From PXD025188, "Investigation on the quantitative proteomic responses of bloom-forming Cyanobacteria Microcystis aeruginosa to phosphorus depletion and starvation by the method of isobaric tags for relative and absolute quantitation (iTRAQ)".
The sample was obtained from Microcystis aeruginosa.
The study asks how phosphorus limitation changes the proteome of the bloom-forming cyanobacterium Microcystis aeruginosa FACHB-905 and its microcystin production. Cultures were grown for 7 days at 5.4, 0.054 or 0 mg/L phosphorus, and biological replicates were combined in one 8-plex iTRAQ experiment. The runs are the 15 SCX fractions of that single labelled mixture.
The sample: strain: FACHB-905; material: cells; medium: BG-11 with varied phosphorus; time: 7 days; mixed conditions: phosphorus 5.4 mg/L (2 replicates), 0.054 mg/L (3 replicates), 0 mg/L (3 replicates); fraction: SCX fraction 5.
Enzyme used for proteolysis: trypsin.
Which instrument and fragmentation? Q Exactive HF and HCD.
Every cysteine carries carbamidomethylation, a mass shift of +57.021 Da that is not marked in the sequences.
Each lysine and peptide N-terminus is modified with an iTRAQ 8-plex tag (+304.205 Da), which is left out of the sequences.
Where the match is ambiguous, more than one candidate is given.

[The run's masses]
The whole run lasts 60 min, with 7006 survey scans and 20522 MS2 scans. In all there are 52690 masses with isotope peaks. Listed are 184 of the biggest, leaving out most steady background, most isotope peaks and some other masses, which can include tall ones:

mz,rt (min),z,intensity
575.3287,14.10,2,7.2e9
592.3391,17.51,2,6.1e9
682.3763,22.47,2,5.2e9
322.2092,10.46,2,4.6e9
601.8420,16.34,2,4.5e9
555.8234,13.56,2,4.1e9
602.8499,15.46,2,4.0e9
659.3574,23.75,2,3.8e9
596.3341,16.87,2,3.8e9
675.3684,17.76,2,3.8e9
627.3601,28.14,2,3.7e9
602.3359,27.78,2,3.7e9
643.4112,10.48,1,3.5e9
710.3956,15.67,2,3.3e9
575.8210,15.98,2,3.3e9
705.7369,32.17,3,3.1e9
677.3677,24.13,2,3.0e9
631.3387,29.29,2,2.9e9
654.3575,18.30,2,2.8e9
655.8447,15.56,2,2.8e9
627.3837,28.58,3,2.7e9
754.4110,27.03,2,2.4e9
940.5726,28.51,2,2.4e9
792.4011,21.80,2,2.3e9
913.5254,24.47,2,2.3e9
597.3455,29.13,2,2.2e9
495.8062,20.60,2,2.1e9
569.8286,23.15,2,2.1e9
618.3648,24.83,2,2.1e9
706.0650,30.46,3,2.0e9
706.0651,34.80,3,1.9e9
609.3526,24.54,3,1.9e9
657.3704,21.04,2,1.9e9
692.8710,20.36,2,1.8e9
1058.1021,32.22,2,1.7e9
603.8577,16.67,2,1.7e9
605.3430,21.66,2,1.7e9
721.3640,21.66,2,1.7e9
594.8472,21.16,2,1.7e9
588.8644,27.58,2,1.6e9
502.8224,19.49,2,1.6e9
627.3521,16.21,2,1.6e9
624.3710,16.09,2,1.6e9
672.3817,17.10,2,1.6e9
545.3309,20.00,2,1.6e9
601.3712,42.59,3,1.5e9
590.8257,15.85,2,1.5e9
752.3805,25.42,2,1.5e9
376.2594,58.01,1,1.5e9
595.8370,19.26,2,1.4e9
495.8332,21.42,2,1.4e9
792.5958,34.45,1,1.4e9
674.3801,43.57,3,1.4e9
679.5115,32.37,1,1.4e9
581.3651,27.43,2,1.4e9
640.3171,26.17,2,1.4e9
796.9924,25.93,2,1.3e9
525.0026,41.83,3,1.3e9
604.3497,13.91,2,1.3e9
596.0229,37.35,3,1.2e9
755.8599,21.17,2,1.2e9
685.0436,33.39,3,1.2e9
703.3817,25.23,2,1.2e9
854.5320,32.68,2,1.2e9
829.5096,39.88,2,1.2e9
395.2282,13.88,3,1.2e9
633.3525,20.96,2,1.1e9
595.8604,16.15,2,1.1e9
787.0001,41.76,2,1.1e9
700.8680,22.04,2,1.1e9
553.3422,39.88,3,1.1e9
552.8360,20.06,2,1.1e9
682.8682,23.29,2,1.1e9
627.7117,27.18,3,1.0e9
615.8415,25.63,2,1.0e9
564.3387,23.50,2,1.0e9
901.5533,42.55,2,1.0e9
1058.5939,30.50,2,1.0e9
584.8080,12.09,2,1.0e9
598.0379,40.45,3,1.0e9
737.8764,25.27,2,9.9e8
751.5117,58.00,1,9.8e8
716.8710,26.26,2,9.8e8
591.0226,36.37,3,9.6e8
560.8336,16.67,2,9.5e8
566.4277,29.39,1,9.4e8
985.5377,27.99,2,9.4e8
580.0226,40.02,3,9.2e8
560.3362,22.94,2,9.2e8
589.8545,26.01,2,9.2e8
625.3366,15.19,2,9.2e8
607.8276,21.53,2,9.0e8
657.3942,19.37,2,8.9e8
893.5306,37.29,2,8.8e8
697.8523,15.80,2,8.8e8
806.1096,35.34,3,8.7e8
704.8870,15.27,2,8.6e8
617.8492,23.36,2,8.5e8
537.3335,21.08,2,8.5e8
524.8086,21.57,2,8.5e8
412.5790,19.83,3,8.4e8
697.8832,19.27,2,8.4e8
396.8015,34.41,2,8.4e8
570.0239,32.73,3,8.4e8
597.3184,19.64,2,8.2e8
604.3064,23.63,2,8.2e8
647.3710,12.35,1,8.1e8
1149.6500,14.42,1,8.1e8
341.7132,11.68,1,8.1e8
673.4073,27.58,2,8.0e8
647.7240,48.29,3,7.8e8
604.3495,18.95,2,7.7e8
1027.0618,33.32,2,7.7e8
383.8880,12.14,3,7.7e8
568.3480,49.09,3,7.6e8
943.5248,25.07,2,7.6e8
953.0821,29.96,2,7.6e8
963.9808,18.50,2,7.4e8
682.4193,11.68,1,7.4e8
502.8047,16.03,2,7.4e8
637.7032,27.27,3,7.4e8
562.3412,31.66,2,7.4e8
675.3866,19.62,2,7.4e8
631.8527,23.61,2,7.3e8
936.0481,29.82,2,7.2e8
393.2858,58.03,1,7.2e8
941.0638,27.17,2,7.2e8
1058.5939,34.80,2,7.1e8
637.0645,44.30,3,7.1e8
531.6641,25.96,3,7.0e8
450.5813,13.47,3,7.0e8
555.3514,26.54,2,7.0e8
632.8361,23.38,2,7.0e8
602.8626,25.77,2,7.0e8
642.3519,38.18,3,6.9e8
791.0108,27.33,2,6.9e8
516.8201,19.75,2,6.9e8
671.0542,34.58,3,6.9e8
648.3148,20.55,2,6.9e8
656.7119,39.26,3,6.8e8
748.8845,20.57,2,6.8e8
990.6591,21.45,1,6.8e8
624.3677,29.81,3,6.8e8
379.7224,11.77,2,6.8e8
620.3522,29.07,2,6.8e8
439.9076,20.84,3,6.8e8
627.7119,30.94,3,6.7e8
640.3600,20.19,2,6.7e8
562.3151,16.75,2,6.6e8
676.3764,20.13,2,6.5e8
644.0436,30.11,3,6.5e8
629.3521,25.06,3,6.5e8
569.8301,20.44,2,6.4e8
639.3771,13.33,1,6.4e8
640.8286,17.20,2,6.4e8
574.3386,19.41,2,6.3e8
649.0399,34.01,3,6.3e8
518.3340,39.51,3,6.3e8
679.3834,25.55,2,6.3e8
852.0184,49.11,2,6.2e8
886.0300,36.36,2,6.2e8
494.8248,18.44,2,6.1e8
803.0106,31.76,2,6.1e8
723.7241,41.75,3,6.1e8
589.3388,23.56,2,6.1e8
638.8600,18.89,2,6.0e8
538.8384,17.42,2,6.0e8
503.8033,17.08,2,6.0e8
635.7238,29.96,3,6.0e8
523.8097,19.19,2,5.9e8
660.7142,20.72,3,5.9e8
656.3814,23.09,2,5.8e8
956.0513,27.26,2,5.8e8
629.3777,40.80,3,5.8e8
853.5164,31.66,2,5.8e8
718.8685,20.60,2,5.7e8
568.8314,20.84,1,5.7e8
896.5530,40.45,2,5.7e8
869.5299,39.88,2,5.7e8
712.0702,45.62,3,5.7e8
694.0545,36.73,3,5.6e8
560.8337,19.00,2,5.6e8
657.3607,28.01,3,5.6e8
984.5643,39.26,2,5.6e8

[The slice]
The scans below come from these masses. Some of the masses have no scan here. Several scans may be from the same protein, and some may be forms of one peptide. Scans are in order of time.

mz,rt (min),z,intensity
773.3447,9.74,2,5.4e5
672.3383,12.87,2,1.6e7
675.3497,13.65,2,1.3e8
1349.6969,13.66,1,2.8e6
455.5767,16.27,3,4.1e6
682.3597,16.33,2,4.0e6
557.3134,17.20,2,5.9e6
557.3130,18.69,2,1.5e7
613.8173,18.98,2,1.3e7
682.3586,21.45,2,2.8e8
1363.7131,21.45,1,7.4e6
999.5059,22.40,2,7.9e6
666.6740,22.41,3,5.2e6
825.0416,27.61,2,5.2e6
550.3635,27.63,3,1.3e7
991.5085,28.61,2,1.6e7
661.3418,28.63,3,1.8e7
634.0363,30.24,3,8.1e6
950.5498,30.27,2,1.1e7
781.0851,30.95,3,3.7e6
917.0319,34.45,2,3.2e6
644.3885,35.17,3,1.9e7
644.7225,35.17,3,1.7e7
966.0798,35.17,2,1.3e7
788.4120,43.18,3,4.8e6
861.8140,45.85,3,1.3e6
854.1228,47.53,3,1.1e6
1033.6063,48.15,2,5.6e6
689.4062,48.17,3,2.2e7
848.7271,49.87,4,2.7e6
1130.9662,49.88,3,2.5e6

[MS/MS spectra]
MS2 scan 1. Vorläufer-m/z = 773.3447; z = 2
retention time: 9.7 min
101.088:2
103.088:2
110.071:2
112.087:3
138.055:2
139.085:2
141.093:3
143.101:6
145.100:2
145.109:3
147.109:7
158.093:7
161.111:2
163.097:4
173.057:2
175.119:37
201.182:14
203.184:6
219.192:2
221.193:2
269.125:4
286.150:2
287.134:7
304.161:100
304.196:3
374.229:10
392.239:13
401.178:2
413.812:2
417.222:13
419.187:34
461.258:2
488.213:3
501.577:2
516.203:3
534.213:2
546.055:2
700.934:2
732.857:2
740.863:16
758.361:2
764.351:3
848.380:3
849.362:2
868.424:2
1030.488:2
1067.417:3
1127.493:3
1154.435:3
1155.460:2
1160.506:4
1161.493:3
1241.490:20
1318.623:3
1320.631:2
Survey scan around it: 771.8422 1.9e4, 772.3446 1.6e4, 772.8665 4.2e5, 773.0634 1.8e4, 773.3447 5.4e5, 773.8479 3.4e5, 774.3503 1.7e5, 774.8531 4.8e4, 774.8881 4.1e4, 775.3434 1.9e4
Identified fragments: {"175.12": "y1", "304.16": "y2", "419.19": "y3", "534.21": "y4", "1067.42": "y11", "1154.44": "y12", "392.24": "b1", "868.42": "b7", "1127.49": "b10", "158.09": "y1-17", "286.15": "y2-18", "287.13": "y2-17", "401.18": "y3-18", "516.20": "y4-18", "461.26": "b2-18", "764.35": "precursor-18(2+)", "112.09": "imm. R-17"}
Rank 1: SSGSGTSGSN(deam)DER
Match confidence: almost certain
Source protein: ATP-dependent zinc metalloprotease FtsH (ftsH, B0JLZ6)

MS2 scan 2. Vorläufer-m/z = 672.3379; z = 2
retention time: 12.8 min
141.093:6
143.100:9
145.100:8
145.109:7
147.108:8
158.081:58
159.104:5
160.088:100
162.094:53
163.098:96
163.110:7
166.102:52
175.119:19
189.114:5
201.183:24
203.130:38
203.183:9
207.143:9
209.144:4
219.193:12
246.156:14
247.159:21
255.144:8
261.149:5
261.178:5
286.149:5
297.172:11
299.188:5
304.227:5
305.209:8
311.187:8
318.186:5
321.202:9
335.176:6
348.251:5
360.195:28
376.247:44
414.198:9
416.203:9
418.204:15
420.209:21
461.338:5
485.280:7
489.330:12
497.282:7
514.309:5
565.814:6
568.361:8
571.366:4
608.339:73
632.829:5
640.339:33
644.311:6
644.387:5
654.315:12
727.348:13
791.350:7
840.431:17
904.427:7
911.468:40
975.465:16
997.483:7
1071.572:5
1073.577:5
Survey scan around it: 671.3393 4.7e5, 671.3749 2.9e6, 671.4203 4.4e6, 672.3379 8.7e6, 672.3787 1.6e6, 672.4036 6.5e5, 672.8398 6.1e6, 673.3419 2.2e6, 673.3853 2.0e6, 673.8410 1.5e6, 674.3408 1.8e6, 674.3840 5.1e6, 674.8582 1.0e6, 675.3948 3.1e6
Identified fragments: {"175.12": "y1", "376.25": "b1", "489.33": "b2", "286.15": "y2-17", "644.31": "y6-64", "791.35": "y7-64", "904.43": "y8-64", "348.25": "a1", "461.34": "a2", "640.34": "precursor-64(2+)"}
Rank 1: ALM(ox)GSNM(ox)QR
Match confidence: highly likely
Source protein: DNA-directed RNA polymerase subunit beta (rpoB, B0JGK6)

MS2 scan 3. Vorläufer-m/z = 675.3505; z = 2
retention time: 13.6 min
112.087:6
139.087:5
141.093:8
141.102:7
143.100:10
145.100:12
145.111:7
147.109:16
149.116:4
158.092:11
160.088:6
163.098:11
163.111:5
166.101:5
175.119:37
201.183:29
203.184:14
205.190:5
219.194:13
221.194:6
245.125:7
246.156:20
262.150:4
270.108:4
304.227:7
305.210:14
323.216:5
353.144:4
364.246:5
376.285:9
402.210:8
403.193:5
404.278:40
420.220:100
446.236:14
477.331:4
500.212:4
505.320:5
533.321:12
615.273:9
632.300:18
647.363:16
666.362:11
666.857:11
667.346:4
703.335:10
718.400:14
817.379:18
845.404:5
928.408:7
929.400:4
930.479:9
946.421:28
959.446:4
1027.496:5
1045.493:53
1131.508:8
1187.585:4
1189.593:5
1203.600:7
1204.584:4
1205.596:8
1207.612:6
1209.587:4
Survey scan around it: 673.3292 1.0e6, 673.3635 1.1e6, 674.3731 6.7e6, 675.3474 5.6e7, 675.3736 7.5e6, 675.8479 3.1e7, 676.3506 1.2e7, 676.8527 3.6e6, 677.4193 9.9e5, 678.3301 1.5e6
Identified fragments: {"175.12": "y1", "262.15": "y2", "420.22": "y4", "632.30": "y6", "703.34": "y7", "817.38": "y8", "946.42": "y9", "404.28": "b1", "533.32": "b2", "647.36": "b3", "718.40": "b4", "930.48": "b6", "158.09": "y1-17", "245.13": "y2-17", "402.21": "y4-18", "403.19": "y4-17", "615.27": "y6-17", "928.41": "y9-18", "929.40": "y9-17", "376.29": "a1", "505.32": "a2", "270.11": "int(PDG)", "112.09": "imm. R-17", "305.21": "whole tag"}
Rank 1: VENAPDGTSR
Match confidence: almost certain
Source protein: DNA-directed RNA polymerase subunit beta (rpoB, B0JGK6)

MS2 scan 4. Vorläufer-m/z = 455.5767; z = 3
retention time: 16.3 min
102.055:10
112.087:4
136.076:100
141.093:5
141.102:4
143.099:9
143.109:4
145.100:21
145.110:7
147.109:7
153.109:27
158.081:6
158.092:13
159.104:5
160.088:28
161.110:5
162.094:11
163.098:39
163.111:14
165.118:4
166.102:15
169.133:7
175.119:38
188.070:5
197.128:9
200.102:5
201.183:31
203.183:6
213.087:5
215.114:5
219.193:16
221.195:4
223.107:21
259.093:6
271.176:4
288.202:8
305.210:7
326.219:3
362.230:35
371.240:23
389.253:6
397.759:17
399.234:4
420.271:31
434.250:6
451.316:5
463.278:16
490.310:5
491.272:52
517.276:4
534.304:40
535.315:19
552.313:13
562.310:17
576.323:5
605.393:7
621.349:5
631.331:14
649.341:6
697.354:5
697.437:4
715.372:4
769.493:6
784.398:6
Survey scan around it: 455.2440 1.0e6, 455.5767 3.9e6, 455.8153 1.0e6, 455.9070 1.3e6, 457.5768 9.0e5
Identified fragments: {"175.12": "y1", "288.20": "y2", "389.25": "y3", "552.31": "y4", "715.37": "y5", "362.23": "b1", "491.27": "b2", "562.31": "b3", "649.34": "b4", "158.09": "y1-17", "271.18": "y2-17", "371.24": "y3-18", "534.30": "y4-18", "697.35": "y5-18", "784.40": "y6-18", "631.33": "b4-18", "463.28": "a2", "621.35": "a4", "102.06": "imm. E", "112.09": "imm. R-17", "136.08": "imm. Y", "305.21": "whole tag"}
Rank 1: GEASYYTLR as its M+1 isotope
Match confidence: almost certain
Source protein: DUF427 domain-containing protein (MAE_06820, B0JPJ3)

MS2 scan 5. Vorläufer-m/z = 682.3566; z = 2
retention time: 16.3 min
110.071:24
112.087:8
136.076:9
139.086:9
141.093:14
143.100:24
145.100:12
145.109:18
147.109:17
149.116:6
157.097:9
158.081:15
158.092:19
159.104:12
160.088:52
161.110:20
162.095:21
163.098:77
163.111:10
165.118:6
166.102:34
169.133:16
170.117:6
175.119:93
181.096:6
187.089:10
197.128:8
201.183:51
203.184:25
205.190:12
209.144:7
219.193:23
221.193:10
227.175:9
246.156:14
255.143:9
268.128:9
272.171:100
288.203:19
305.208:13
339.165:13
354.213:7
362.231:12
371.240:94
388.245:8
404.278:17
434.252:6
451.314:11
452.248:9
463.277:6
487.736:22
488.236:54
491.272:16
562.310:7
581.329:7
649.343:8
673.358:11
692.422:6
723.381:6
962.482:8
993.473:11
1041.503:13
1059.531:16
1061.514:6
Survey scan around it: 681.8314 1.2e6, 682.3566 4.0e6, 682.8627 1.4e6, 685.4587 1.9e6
Identified fragments: {"175.12": "y1", "288.20": "y2", "362.23": "b1", "491.27": "b2", "562.31": "b3", "649.34": "b4", "158.09": "y1-17", "371.24": "y3-18", "463.28": "a2", "673.36": "precursor-18(2+)", "112.09": "imm. R-17", "136.08": "imm. Y", "305.21": "whole tag"}
Rank 1: GEASYYTLR
Match confidence: almost certain
Source protein: DUF427 domain-containing protein (MAE_06820, B0JPJ3)

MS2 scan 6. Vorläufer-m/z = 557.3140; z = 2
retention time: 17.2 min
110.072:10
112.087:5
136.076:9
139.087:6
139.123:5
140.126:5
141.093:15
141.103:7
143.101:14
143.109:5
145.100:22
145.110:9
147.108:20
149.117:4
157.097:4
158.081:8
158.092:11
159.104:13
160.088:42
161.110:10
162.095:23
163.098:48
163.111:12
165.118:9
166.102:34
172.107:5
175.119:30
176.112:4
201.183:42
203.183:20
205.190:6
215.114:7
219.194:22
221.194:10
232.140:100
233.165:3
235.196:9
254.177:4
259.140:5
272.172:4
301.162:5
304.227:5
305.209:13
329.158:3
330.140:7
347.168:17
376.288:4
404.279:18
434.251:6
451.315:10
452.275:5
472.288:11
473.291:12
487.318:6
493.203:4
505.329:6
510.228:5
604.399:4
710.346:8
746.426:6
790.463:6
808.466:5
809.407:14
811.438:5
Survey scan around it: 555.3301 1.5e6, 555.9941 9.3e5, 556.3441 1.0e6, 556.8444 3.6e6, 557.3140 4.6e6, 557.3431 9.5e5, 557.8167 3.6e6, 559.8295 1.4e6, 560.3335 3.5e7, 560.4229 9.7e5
Identified fragments: {"175.12": "y1", "232.14": "y2", "347.17": "y3", "510.23": "y4", "710.35": "y6", "404.28": "b1", "505.33": "b2", "604.40": "b3", "158.09": "y1-17", "215.11": "y2-17", "329.16": "y3-18", "330.14": "y3-17", "493.20": "y4-17", "487.32": "b2-18", "376.29": "a1", "112.09": "imm. R-17", "136.08": "imm. Y"}
Rank 1: VTVYDGR
Match confidence: almost certain
Source protein: DNA-directed RNA polymerase subunit beta (rpoB, B0JGK6)

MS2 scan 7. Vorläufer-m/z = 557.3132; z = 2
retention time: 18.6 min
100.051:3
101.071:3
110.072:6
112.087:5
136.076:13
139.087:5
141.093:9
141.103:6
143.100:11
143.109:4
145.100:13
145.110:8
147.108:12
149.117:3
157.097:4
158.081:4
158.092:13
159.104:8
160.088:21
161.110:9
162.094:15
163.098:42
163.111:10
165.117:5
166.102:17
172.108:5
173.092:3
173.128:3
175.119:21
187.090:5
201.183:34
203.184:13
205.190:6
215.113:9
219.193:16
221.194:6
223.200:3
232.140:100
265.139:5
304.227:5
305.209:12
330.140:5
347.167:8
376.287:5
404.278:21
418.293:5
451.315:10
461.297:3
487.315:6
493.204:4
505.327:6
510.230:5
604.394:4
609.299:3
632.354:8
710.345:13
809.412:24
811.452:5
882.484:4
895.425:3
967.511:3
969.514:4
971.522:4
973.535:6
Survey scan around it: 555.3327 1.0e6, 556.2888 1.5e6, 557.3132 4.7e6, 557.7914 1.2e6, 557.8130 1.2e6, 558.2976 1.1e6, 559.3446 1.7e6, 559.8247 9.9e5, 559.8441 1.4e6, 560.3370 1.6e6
Same precursor as scan 6. Recurring here: that scan's b1, b2, b3, y1, y2, y3, y4 and y6.
Identified fragments: {"175.12": "y1", "232.14": "y2", "347.17": "y3", "510.23": "y4", "609.30": "y5", "710.35": "y6", "404.28": "b1", "505.33": "b2", "604.39": "b3", "882.48": "b5", "158.09": "y1-17", "215.11": "y2-17", "330.14": "y3-17", "493.20": "y4-17", "487.32": "b2-18", "376.29": "a1", "112.09": "imm. R-17", "136.08": "imm. Y"}
Rank 1: VTVYDGR
Match confidence: almost certain
Source protein: DNA-directed RNA polymerase subunit beta (rpoB, B0JGK6)

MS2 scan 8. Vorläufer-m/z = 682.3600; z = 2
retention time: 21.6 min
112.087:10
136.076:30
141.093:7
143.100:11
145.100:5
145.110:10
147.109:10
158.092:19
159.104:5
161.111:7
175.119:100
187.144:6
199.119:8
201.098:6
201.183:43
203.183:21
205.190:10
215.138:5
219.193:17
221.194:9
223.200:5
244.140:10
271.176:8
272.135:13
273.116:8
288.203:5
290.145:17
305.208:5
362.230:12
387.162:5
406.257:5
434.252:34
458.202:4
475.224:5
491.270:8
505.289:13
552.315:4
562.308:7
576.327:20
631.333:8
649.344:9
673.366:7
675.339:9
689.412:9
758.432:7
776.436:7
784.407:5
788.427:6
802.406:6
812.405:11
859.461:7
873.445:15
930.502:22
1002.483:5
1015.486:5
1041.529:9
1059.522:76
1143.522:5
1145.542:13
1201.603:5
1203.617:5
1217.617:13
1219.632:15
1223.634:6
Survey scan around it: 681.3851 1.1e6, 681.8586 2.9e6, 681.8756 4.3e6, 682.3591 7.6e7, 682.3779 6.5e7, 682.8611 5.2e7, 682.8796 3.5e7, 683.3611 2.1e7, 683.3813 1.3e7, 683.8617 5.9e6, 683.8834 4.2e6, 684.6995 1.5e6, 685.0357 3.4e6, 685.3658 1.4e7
The same precursor as scan 5, but 5 min later. Shared peaks include that scan's b1, b2, b3, b4, y1 and y2.
Identified fragments: {"175.12": "y1", "288.20": "y2", "552.32": "y4", "802.41": "y6", "873.45": "y7", "1002.48": "y8", "362.23": "b1", "491.27": "b2", "562.31": "b3", "649.34": "b4", "812.41": "b5", "158.09": "y1-17", "271.18": "y2-17", "784.41": "y6-18", "631.33": "b4-18", "673.37": "precursor-18(2+)", "112.09": "imm. R-17", "136.08": "imm. Y"}
Rank 1: GEASYYTLR
Match confidence: almost certain
Source protein: DUF427 domain-containing protein (MAE_06820, B0JPJ3)
Probably mixed in: EAALSIANDR (2+, m/z 682.38): y2 290.15, y4 475.22, b2 505.29, b3 576.33, y6 675.34, b4 689.41, y7 788.43, y8 859.46, y9 930.50

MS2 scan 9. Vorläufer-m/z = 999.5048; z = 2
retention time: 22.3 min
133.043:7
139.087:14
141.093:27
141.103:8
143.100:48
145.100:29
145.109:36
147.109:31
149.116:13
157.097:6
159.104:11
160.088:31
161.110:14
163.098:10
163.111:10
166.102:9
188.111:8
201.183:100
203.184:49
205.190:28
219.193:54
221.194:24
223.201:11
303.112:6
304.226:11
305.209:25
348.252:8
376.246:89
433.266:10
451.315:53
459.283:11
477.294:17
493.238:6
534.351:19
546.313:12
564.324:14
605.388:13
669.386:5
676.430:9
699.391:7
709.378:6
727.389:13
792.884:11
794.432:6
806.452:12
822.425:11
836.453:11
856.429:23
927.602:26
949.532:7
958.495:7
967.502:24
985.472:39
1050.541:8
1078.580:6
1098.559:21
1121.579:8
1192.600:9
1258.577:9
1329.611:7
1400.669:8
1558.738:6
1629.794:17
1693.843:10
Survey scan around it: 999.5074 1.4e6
Identified fragments: {"451.32": "y1", "669.39": "y3", "376.25": "b1", "477.29": "b2", "564.32": "b3", "727.39": "b4", "856.43": "b5", "985.47": "b6", "1098.56": "b7", "1258.58": "b8", "1329.61": "b9", "1400.67": "b10", "534.35": "y2-64", "605.39": "y3-64", "836.45": "y5-64", "949.53": "y6-64", "1078.58": "y7-64", "459.28": "b2-18", "546.31": "b3-18", "709.38": "b4-18", "348.25": "a1", "699.39": "a4", "967.50": "precursor-64(2+)", "303.11": "int(CAA)", "133.04": "imm. C(cam)", "305.21": "whole tag"}
Rank 1: ATSYEEICAAM(ox)K
Match confidence: almost certain
Source protein: Glyceraldehyde-3-phosphate dehydrogenase (MAE_34890, B0JMM6)

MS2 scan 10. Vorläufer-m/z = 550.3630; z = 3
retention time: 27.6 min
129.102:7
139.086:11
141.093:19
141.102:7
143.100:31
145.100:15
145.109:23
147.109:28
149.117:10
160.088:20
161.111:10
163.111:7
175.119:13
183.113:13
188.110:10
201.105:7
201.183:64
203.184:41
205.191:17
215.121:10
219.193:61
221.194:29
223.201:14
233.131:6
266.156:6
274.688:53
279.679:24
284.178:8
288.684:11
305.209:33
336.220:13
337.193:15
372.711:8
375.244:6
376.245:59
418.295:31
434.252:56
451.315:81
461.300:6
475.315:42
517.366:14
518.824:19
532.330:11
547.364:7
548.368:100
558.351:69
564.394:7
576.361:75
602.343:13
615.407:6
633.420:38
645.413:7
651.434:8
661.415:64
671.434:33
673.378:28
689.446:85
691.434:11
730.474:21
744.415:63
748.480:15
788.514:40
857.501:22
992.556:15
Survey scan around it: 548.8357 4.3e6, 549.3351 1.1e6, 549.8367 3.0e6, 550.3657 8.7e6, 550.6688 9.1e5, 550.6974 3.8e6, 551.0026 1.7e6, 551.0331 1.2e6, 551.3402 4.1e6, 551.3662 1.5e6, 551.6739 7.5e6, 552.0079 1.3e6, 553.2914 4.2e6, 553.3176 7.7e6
Identified fragments: {"451.32": "y1", "564.39": "y2", "651.43": "y3", "748.48": "y4", "376.25": "b1", "475.32": "b2", "576.36": "b3", "689.45": "b4", "788.51": "b5", "547.36": "y2-17", "633.42": "y3-18", "730.47": "y4-18", "558.35": "b3-18", "671.43": "b4-18", "548.37": "a3", "305.21": "whole tag"}
Rank 1: AVTLVIPSLK
Match confidence: almost certain
Source protein: Glyceraldehyde-3-phosphate dehydrogenase (MAE_34890, B0JMM6)

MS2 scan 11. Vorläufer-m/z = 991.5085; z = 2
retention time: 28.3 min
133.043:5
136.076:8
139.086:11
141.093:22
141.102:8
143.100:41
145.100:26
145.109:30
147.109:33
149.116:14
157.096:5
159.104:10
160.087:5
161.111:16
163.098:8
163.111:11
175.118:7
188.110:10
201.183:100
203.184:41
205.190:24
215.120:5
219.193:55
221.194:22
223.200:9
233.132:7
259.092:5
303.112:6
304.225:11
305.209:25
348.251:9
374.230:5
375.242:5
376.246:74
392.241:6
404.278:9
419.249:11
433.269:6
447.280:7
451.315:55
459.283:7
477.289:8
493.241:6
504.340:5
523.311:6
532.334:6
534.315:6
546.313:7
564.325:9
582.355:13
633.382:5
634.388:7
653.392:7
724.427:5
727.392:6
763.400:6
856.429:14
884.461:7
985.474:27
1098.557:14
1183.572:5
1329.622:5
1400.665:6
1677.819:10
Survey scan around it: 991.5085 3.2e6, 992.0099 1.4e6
Against scan 9, this peptide measures about 15.99 Da lighter. Recurring here: that scan's b3, b4, b5, b6, b7, b9, b10 and y1. Moved by the same mass: that scan's y3 to 653.39.
Identified fragments: {"451.32": "y1", "582.36": "y2", "653.39": "y3", "724.43": "y4", "884.46": "y5", "376.25": "b1", "477.29": "b2", "564.33": "b3", "727.39": "b4", "856.43": "b5", "985.47": "b6", "1098.56": "b7", "1329.62": "b9", "1400.67": "b10", "459.28": "b2-18", "546.31": "b3-18", "348.25": "a1", "303.11": "int(CAA)", "133.04": "imm. C(cam)", "136.08": "imm. Y", "305.21": "whole tag"}
Rank 1: ATSYEEICAAMK
Match confidence: almost certain
Source protein: Glyceraldehyde-3-phosphate dehydrogenase (MAE_34890, B0JMM6)

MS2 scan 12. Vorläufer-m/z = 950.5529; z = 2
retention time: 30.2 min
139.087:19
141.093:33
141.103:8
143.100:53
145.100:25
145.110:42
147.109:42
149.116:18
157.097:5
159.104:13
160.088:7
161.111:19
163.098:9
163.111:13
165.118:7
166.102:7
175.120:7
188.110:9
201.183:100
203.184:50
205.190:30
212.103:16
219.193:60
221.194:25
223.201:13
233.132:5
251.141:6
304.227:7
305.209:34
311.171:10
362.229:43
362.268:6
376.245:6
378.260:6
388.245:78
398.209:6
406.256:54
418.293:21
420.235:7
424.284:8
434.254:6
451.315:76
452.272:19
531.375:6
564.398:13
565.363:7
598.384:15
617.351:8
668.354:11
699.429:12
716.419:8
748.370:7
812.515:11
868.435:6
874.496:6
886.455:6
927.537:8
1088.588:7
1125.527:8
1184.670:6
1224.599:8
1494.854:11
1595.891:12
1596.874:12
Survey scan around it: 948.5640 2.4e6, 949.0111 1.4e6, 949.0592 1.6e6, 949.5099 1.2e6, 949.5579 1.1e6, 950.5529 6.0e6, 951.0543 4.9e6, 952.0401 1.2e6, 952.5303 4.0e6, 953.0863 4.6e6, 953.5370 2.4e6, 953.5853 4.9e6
Identified fragments: {"451.32": "y1", "598.38": "y2", "699.43": "y3", "812.52": "y4", "927.54": "y5", "1184.67": "y8", "1494.85": "y11", "406.26": "b1", "617.35": "b3", "716.42": "b4", "874.50": "b6", "1088.59": "b8", "378.26": "a1", "305.21": "whole tag"}
Rank 1: TPNVSAVDLTFK
Match confidence: almost certain
Source protein: Glyceraldehyde-3-phosphate dehydrogenase (MAE_34890, B0JMM6)

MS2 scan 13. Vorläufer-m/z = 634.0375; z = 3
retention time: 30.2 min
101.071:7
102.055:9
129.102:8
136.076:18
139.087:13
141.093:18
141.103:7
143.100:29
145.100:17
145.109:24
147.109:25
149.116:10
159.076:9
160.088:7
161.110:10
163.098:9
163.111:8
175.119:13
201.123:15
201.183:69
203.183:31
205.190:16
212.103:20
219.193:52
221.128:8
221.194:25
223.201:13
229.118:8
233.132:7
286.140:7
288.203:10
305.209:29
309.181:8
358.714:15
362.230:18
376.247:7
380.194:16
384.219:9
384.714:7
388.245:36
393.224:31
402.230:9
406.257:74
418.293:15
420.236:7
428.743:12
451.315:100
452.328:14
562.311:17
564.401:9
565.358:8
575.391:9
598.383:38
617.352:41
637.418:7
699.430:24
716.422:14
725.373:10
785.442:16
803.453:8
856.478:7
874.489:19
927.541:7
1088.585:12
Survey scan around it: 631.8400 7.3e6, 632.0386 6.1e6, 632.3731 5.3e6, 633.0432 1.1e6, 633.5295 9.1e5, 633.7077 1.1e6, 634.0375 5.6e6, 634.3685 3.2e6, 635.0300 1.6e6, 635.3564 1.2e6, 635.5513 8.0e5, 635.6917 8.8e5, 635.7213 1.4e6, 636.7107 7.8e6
The same neutral mass as scan 12, at another charge and at about the same time. Recurring here: that scan's b3, b4, b6, b8, y1, y2, y3 and y5.
Identified fragments: {"451.32": "y1", "598.38": "y2", "699.43": "y3", "927.54": "y5", "406.26": "b1", "617.35": "b3", "716.42": "b4", "803.45": "b5", "874.49": "b6", "1088.59": "b8", "785.44": "b5-18", "856.48": "b6-18", "286.14": "int(AVD)", "305.21": "whole tag"}
Rank 1: TPNVSAVDLTFK
Match confidence: almost certain
Source protein: Glyceraldehyde-3-phosphate dehydrogenase (MAE_34890, B0JMM6)

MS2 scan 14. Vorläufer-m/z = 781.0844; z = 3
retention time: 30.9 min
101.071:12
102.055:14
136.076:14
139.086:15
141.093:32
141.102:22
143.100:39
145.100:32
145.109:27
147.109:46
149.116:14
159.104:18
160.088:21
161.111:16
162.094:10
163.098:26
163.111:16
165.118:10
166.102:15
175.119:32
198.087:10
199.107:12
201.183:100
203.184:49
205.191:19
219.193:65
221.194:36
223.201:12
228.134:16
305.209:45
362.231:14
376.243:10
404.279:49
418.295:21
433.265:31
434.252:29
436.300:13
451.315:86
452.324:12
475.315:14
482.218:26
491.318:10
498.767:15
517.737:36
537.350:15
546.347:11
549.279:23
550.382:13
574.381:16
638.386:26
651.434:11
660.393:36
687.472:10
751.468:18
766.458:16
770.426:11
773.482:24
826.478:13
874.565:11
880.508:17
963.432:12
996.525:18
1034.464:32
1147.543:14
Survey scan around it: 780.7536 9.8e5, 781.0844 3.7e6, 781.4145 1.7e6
Identified fragments: {"451.32": "y1", "550.38": "y2", "651.43": "y3", "766.46": "y4", "434.25": "b1", "549.28": "b2", "963.43": "b6", "1034.46": "b7", "1147.54": "b8", "101.07": "imm. Q", "102.06": "imm. E", "305.21": "whole tag"}
Rank 1: EN(deam)GENNAIVQSLDTVK as its M+1 isotope
Match confidence: more likely than not
Competing matches: EN(deam)GENNAIVQ(deam)SLDTVK, less likely
Source protein: TPM domain-containing protein (MAE_37870, B0JPN5)

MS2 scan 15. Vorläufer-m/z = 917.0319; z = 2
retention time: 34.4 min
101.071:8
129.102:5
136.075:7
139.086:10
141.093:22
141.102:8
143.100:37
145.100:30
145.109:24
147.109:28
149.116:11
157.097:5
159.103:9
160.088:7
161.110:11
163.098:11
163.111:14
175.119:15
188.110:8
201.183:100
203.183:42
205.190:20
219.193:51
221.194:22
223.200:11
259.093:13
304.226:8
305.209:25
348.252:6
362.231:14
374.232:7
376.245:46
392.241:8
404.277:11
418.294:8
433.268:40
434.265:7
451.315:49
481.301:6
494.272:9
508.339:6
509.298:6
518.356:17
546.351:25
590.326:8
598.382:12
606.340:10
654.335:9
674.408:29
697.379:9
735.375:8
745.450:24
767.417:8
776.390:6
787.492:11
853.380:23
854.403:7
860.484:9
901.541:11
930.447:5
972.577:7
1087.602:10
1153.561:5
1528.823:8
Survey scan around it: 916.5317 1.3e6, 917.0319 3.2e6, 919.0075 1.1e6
Identified fragments: {"451.32": "y1", "598.38": "y2", "745.45": "y3", "376.25": "b1", "433.27": "b2", "546.35": "b3", "674.41": "b4", "787.49": "b5", "901.54": "b6", "972.58": "b7", "1087.60": "b8", "348.25": "a1", "518.36": "a3", "101.07": "imm. Q", "305.21": "whole tag"}
Rank 1: AGIQLNAN(deam)FFK as its M+1 isotope
Match confidence: highly likely
Source protein: Glyceraldehyde-3-phosphate dehydrogenase (MAE_34890, B0JMM6)

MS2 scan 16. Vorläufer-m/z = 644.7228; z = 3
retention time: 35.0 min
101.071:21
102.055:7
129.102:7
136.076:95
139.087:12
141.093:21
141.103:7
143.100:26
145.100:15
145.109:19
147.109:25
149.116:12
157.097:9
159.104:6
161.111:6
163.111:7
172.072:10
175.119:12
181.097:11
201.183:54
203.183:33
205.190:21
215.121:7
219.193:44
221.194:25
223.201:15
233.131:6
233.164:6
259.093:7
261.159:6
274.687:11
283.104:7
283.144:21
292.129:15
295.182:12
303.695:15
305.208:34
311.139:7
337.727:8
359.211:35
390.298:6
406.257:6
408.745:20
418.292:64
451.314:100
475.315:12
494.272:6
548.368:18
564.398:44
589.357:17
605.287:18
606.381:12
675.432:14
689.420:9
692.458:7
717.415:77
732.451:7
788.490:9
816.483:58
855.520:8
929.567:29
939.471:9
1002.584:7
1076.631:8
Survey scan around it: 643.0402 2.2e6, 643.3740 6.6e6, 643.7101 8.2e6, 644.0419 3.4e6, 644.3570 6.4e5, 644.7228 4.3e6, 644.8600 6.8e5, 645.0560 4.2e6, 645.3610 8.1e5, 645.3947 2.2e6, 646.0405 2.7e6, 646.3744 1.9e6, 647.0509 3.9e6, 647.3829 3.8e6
Identified fragments: {"451.31": "y1", "564.40": "y2", "692.46": "y3", "855.52": "y4", "1002.58": "y5", "418.29": "b1", "475.32": "b2", "589.36": "b3", "717.42": "b4", "816.48": "b5", "929.57": "b6", "1076.63": "b7", "675.43": "y3-17", "390.30": "a1", "689.42": "a4", "788.49": "a5", "172.07": "int(GN)", "233.16": "int(IF-28)", "261.16": "int(IF)", "283.14": "int(FY-28)", "292.13": "int(YQ)", "311.14": "int(FY)", "101.07": "imm. Q", "136.08": "imm. Y", "305.21": "whole tag"}
Rank 1: IGNQVIFYQLK as its M+1 isotope
Match confidence: almost certain
Source protein: ATP-dependent zinc metalloprotease FtsH (ftsH, B0JLZ6)

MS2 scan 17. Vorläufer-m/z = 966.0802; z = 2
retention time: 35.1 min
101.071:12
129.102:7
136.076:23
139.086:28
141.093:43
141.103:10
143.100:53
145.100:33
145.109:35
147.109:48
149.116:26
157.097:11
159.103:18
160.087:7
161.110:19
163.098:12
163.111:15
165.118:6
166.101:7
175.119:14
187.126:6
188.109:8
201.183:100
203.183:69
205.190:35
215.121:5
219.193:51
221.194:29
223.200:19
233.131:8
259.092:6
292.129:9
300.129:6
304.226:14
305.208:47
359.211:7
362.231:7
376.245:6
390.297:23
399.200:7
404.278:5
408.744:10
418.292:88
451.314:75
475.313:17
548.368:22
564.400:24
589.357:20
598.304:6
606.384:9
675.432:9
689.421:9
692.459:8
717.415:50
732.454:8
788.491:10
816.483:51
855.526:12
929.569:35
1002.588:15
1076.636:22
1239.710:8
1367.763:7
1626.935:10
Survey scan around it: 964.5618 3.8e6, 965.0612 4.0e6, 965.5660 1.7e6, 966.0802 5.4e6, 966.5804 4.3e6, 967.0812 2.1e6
Identified fragments: {"451.31": "y1", "564.40": "y2", "692.46": "y3", "855.53": "y4", "1002.59": "y5", "418.29": "b1", "475.31": "b2", "589.36": "b3", "717.42": "b4", "816.48": "b5", "929.57": "b6", "1076.64": "b7", "1239.71": "b8", "1367.76": "b9", "675.43": "y3-17", "390.30": "a1", "689.42": "a4", "788.49": "a5", "300.13": "int(GNQ)", "399.20": "int(GNQV)", "101.07": "imm. Q", "136.08": "imm. Y"}
Rank 1: IGNQVIFYQLK
Match confidence: almost certain
Source protein: ATP-dependent zinc metalloprotease FtsH (ftsH, B0JLZ6)

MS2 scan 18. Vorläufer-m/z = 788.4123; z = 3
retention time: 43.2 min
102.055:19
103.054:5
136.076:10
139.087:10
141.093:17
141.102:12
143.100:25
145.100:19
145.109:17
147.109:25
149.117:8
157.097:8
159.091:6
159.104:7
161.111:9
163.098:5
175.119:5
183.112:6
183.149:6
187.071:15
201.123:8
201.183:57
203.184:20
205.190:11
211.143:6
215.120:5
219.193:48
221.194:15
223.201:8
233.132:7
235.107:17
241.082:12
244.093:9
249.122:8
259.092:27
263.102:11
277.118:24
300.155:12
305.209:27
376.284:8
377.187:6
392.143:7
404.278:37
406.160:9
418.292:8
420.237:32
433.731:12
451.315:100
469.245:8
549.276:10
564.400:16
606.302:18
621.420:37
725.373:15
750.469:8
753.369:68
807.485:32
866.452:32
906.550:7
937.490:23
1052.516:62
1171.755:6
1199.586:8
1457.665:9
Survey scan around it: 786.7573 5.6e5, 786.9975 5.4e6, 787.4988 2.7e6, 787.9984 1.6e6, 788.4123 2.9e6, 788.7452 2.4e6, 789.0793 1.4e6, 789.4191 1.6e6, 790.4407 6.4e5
Identified fragments: {"451.32": "y1", "564.40": "y2", "621.42": "y3", "750.47": "y4", "807.49": "y5", "906.55": "y6", "420.24": "b1", "549.28": "b2", "606.30": "b3", "753.37": "b4", "866.45": "b5", "937.49": "b6", "1052.52": "b7", "1199.59": "b8", "1457.67": "b10", "725.37": "a4", "157.10": "int(VG)", "187.07": "int(EG)", "235.11": "int(DF-28)", "241.08": "int(EE-18)", "244.09": "int(GEG)", "249.12": "int(FE-28)", "259.09": "int(EE)", "263.10": "int(DF)", "277.12": "int(FE)", "300.16": "int(IAD)", "392.14": "int(DFE)", "406.16": "int(FEE)", "102.06": "imm. E", "305.21": "whole tag"}
Rank 1: DEGFIADFEEVGEGIK
Match confidence: almost certain
Source protein: Small ribosomal subunit protein uS8 (rpsH, B0JHZ0)

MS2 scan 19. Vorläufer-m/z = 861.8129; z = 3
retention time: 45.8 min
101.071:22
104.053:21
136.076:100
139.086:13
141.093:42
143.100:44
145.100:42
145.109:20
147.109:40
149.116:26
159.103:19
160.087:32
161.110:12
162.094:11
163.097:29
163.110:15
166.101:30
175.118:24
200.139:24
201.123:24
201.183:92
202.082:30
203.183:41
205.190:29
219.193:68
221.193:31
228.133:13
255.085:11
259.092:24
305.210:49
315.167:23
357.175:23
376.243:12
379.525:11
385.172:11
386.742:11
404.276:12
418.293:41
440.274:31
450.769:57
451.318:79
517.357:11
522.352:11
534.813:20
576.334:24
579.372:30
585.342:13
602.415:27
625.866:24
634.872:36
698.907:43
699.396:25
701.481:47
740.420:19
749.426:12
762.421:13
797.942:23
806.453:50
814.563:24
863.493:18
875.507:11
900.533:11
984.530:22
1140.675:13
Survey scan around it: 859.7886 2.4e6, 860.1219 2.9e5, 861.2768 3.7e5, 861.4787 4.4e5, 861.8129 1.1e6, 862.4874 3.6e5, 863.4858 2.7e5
Identified fragments: {"451.32": "y1", "522.35": "y2", "579.37": "y3", "376.24": "b1", "602.42": "b3", "701.48": "b4", "814.56": "b5", "1140.68": "b9-18", "136.08": "imm. Y", "305.21": "whole tag"}
Rank 1: ALLVLADGTVYEGYSFGAK as its M+1 isotope
Match confidence: more likely than not
Source protein: Carbamoyl phosphate synthase small chain (carA, B0JJM3), if the peptide is right

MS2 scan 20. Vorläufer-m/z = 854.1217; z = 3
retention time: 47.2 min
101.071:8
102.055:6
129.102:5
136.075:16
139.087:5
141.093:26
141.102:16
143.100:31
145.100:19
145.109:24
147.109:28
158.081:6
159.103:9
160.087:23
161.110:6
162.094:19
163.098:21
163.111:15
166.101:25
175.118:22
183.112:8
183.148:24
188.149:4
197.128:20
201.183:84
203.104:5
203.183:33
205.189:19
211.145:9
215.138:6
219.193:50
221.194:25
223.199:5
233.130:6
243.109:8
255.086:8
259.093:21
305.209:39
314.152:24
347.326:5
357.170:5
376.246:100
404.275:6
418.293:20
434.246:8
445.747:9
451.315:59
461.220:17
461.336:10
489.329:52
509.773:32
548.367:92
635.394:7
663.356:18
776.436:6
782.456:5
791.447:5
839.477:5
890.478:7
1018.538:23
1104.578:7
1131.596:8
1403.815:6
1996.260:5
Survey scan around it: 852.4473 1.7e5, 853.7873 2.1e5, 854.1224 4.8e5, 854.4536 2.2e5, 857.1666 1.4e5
Identified fragments: {"451.32": "y1", "548.37": "y2", "635.39": "y3", "782.46": "y4", "839.48": "y5", "434.25": "b1", "663.36": "b3", "776.44": "b4", "890.48": "b5", "1018.54": "b6", "1131.60": "b7", "101.07": "imm. Q", "102.06": "imm. E", "305.21": "whole tag"}
Rank 1: EQTLNQLLTEMDGFSPK as its M+1 isotope
Match confidence: almost certain
Source protein: ATP-dependent zinc metalloprotease FtsH (ftsH, B0JLZ6)

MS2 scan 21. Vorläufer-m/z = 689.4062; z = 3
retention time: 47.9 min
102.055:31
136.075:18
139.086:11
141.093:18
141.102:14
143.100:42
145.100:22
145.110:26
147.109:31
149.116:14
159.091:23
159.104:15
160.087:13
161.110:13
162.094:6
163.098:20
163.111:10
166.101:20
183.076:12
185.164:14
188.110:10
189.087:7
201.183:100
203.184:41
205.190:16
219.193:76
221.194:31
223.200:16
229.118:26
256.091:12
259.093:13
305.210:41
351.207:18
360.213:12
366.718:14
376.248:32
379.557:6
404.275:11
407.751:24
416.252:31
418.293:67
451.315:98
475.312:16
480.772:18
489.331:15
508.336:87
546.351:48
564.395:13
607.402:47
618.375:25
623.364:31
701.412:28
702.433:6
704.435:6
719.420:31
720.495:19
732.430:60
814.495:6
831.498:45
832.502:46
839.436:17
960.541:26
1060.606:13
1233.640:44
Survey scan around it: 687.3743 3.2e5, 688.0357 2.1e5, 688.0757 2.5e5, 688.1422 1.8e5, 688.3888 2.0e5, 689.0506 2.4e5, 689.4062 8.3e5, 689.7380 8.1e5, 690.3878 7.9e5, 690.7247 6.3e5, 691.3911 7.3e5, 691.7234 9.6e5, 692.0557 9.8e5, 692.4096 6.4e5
Identified fragments: {"451.32": "y1", "508.34": "y2", "607.40": "y3", "720.50": "y4", "418.29": "b1", "475.31": "b2", "546.35": "b3", "732.43": "b4", "831.50": "b5", "960.54": "b6", "1233.64": "b9", "704.44": "a4", "102.06": "imm. E", "159.09": "imm. W", "305.21": "whole tag", "832.50": "b5+i"}
Rank 1: IGAWVEASDILVGK
Match confidence: almost certain
Source protein: DNA-directed RNA polymerase subunit beta (rpoB, B0JGK6)

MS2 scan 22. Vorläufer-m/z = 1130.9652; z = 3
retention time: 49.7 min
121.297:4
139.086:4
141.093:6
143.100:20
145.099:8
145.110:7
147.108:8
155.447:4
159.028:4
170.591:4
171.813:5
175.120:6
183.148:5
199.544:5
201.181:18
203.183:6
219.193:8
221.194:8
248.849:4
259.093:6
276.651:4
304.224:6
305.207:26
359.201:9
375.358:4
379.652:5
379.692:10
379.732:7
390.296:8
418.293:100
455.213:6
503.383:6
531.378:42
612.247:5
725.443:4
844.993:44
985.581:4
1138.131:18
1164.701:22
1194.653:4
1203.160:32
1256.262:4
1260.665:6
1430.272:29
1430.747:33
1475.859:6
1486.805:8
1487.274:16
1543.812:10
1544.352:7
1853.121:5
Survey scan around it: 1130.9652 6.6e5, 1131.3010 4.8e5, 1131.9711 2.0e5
Identified fragments: {"175.12": "y1", "359.20": "y3", "725.44": "y7", "1164.70": "y11", "1475.86": "y14", "844.99": "y16(2+)", "1203.16": "y22(2+)", "1260.67": "y23(2+)", "1430.27": "y26(2+)", "1486.81": "y27(2+)", "418.29": "b1", "531.38": "b2", "985.58": "b6", "1194.65": "y22-17(2+)", "390.30": "a1", "503.38": "a2", "455.21": "int(PLED)"}
Rank 1: ILPLEDMPYLPDGRPVDIVLNPLGVPSR as its M+1 isotope
Match confidence: highly likely
Source protein: DNA-directed RNA polymerase subunit beta (rpoB, B0JGK6)

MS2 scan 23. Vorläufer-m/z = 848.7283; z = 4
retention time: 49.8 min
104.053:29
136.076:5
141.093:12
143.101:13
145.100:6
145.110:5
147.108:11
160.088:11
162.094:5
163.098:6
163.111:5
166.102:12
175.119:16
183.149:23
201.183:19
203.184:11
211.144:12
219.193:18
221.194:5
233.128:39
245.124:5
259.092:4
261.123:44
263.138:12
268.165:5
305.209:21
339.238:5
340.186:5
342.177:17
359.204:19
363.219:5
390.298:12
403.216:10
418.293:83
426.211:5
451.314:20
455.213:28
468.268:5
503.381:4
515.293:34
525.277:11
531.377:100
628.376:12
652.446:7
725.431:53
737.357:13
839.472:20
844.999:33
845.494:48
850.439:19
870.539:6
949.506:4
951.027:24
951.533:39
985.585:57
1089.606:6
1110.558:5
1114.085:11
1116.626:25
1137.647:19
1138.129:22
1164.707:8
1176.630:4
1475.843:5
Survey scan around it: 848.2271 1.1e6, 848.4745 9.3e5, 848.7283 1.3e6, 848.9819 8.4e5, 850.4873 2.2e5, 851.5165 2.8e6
Identified fragments: {"175.12": "y1", "359.20": "y3", "515.29": "y5", "628.38": "y6", "725.43": "y7", "363.22": "y7(2+)", "839.47": "y8", "1164.71": "y11", "1475.84": "y14", "845.00": "y16(2+)", "951.03": "y18(2+)", "418.29": "b1", "531.38": "b2", "985.59": "b6", "1116.63": "b7", "245.12": "y2-17", "342.18": "y3-17", "468.27": "y9-17(2+)", "949.51": "b14-17(2+)", "390.30": "a1", "503.38": "a2", "183.15": "int(LP-28)", "211.14": "int(LP)", "233.13": "int(PY-28)", "261.12": "int(PY)", "268.17": "int(PLG)", "340.19": "int(PLE)", "426.21": "int(PDGR)", "455.21": "int(PLED)", "104.05": "imm. M", "136.08": "imm. Y", "845.49": "y16(2+)+i", "951.53": "y18(2+)+i"}
Rank 1: ILPLEDMPYLPDGRPVDIVLNPLGVPSR as its M+2 isotope
Match confidence: almost certain
Source protein: DNA-directed RNA polymerase subunit beta (rpoB, B0JGK6)

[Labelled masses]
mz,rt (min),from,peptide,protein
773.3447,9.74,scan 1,SSGSGTSGSN(deam)DER,ftsH
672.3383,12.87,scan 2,ALM(ox)GSNM(ox)QR,rpoB
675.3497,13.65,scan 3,VENAPDGTSR,rpoB
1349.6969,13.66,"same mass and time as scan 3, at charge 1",VENAPDGTSR,rpoB
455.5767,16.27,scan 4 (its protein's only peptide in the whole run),GEASYYTLR as its M+1 isotope,DUF427 domain-containing protein (B0JPJ3) (rests on one peptide)
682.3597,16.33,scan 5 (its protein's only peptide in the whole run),GEASYYTLR,DUF427 domain-containing protein (B0JPJ3) (rests on one peptide)
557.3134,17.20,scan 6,VTVYDGR,rpoB
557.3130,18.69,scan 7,VTVYDGR,rpoB
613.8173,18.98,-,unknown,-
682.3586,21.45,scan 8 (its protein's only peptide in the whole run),GEASYYTLR,DUF427 domain-containing protein (B0JPJ3) (rests on one peptide)
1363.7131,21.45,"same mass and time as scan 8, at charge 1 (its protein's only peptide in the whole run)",GEASYYTLR,DUF427 domain-containing protein (B0JPJ3) (rests on one peptide)
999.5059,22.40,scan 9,ATSYEEICAAM(ox)K,Glyceraldehyde-3-phosphate dehydrogenase (B0JMM6)
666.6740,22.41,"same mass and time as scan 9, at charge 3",ATSYEEICAAM(ox)K,Glyceraldehyde-3-phosphate dehydrogenase (B0JMM6)
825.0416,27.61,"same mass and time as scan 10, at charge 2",AVTLVIPSLK,Glyceraldehyde-3-phosphate dehydrogenase (B0JMM6)
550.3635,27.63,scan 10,AVTLVIPSLK,Glyceraldehyde-3-phosphate dehydrogenase (B0JMM6)
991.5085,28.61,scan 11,ATSYEEICAAMK,Glyceraldehyde-3-phosphate dehydrogenase (B0JMM6)
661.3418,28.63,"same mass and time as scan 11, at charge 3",ATSYEEICAAMK,Glyceraldehyde-3-phosphate dehydrogenase (B0JMM6)
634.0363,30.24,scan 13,TPNVSAVDLTFK,Glyceraldehyde-3-phosphate dehydrogenase (B0JMM6)
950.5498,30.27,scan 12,TPNVSAVDLTFK,Glyceraldehyde-3-phosphate dehydrogenase (B0JMM6)
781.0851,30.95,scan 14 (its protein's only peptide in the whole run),EN(deam)GENNAIVQSLDTVK as its M+1 isotope (uncertain),TPM domain-containing protein (B0JPN5) (rests on one peptide)
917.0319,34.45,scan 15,AGIQLNAN(deam)FFK as its M+1 isotope,Glyceraldehyde-3-phosphate dehydrogenase (B0JMM6)
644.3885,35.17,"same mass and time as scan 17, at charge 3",IGNQVIFYQLK,ftsH
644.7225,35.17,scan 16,IGNQVIFYQLK as its M+1 isotope,ftsH
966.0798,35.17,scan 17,IGNQVIFYQLK,ftsH
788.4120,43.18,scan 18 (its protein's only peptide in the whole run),DEGFIADFEEVGEGIK,rpsH (rests on one peptide)
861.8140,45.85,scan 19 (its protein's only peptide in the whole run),ALLVLADGTVYEGYSFGAK as its M+1 isotope (uncertain),"carA, if the peptide is right (rests on one peptide)"
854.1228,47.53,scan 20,EQTLNQLLTEMDGFSPK as its M+1 isotope,ftsH
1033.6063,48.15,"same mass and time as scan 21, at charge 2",IGAWVEASDILVGK,rpoB
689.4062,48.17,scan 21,IGAWVEASDILVGK,rpoB
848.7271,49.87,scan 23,ILPLEDMPYLPDGRPVDIVLNPLGVPSR as its M+2 isotope,rpoB
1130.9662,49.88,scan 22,ILPLEDMPYLPDGRPVDIVLNPLGVPSR as its M+1 isotope,rpoB

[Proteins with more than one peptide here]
- Scans 1, 16, 17 and 20: 3 peptides of ATP-dependent zinc metalloprotease FtsH (ftsH, B0JLZ6). These scans cover residues 66-76 and 313-342 of its 654 residues.
- Scans 2, 3, 6, 7, 21, 22 and 23: 5 peptides of DNA-directed RNA polymerase subunit beta (rpoB, B0JGK6). These scans cover residues 543-551, 737-750, 843-870, 935-941 and 1067-1076 of its 1111 residues.
- Scans 9, 10, 11, 12, 13 and 15: 4 peptides of Glyceraldehyde-3-phosphate dehydrogenase (MAE_34890, B0JMM6). These scans cover residues 219-228, 240-251, 255-266 and 302-312 of its 344 residues.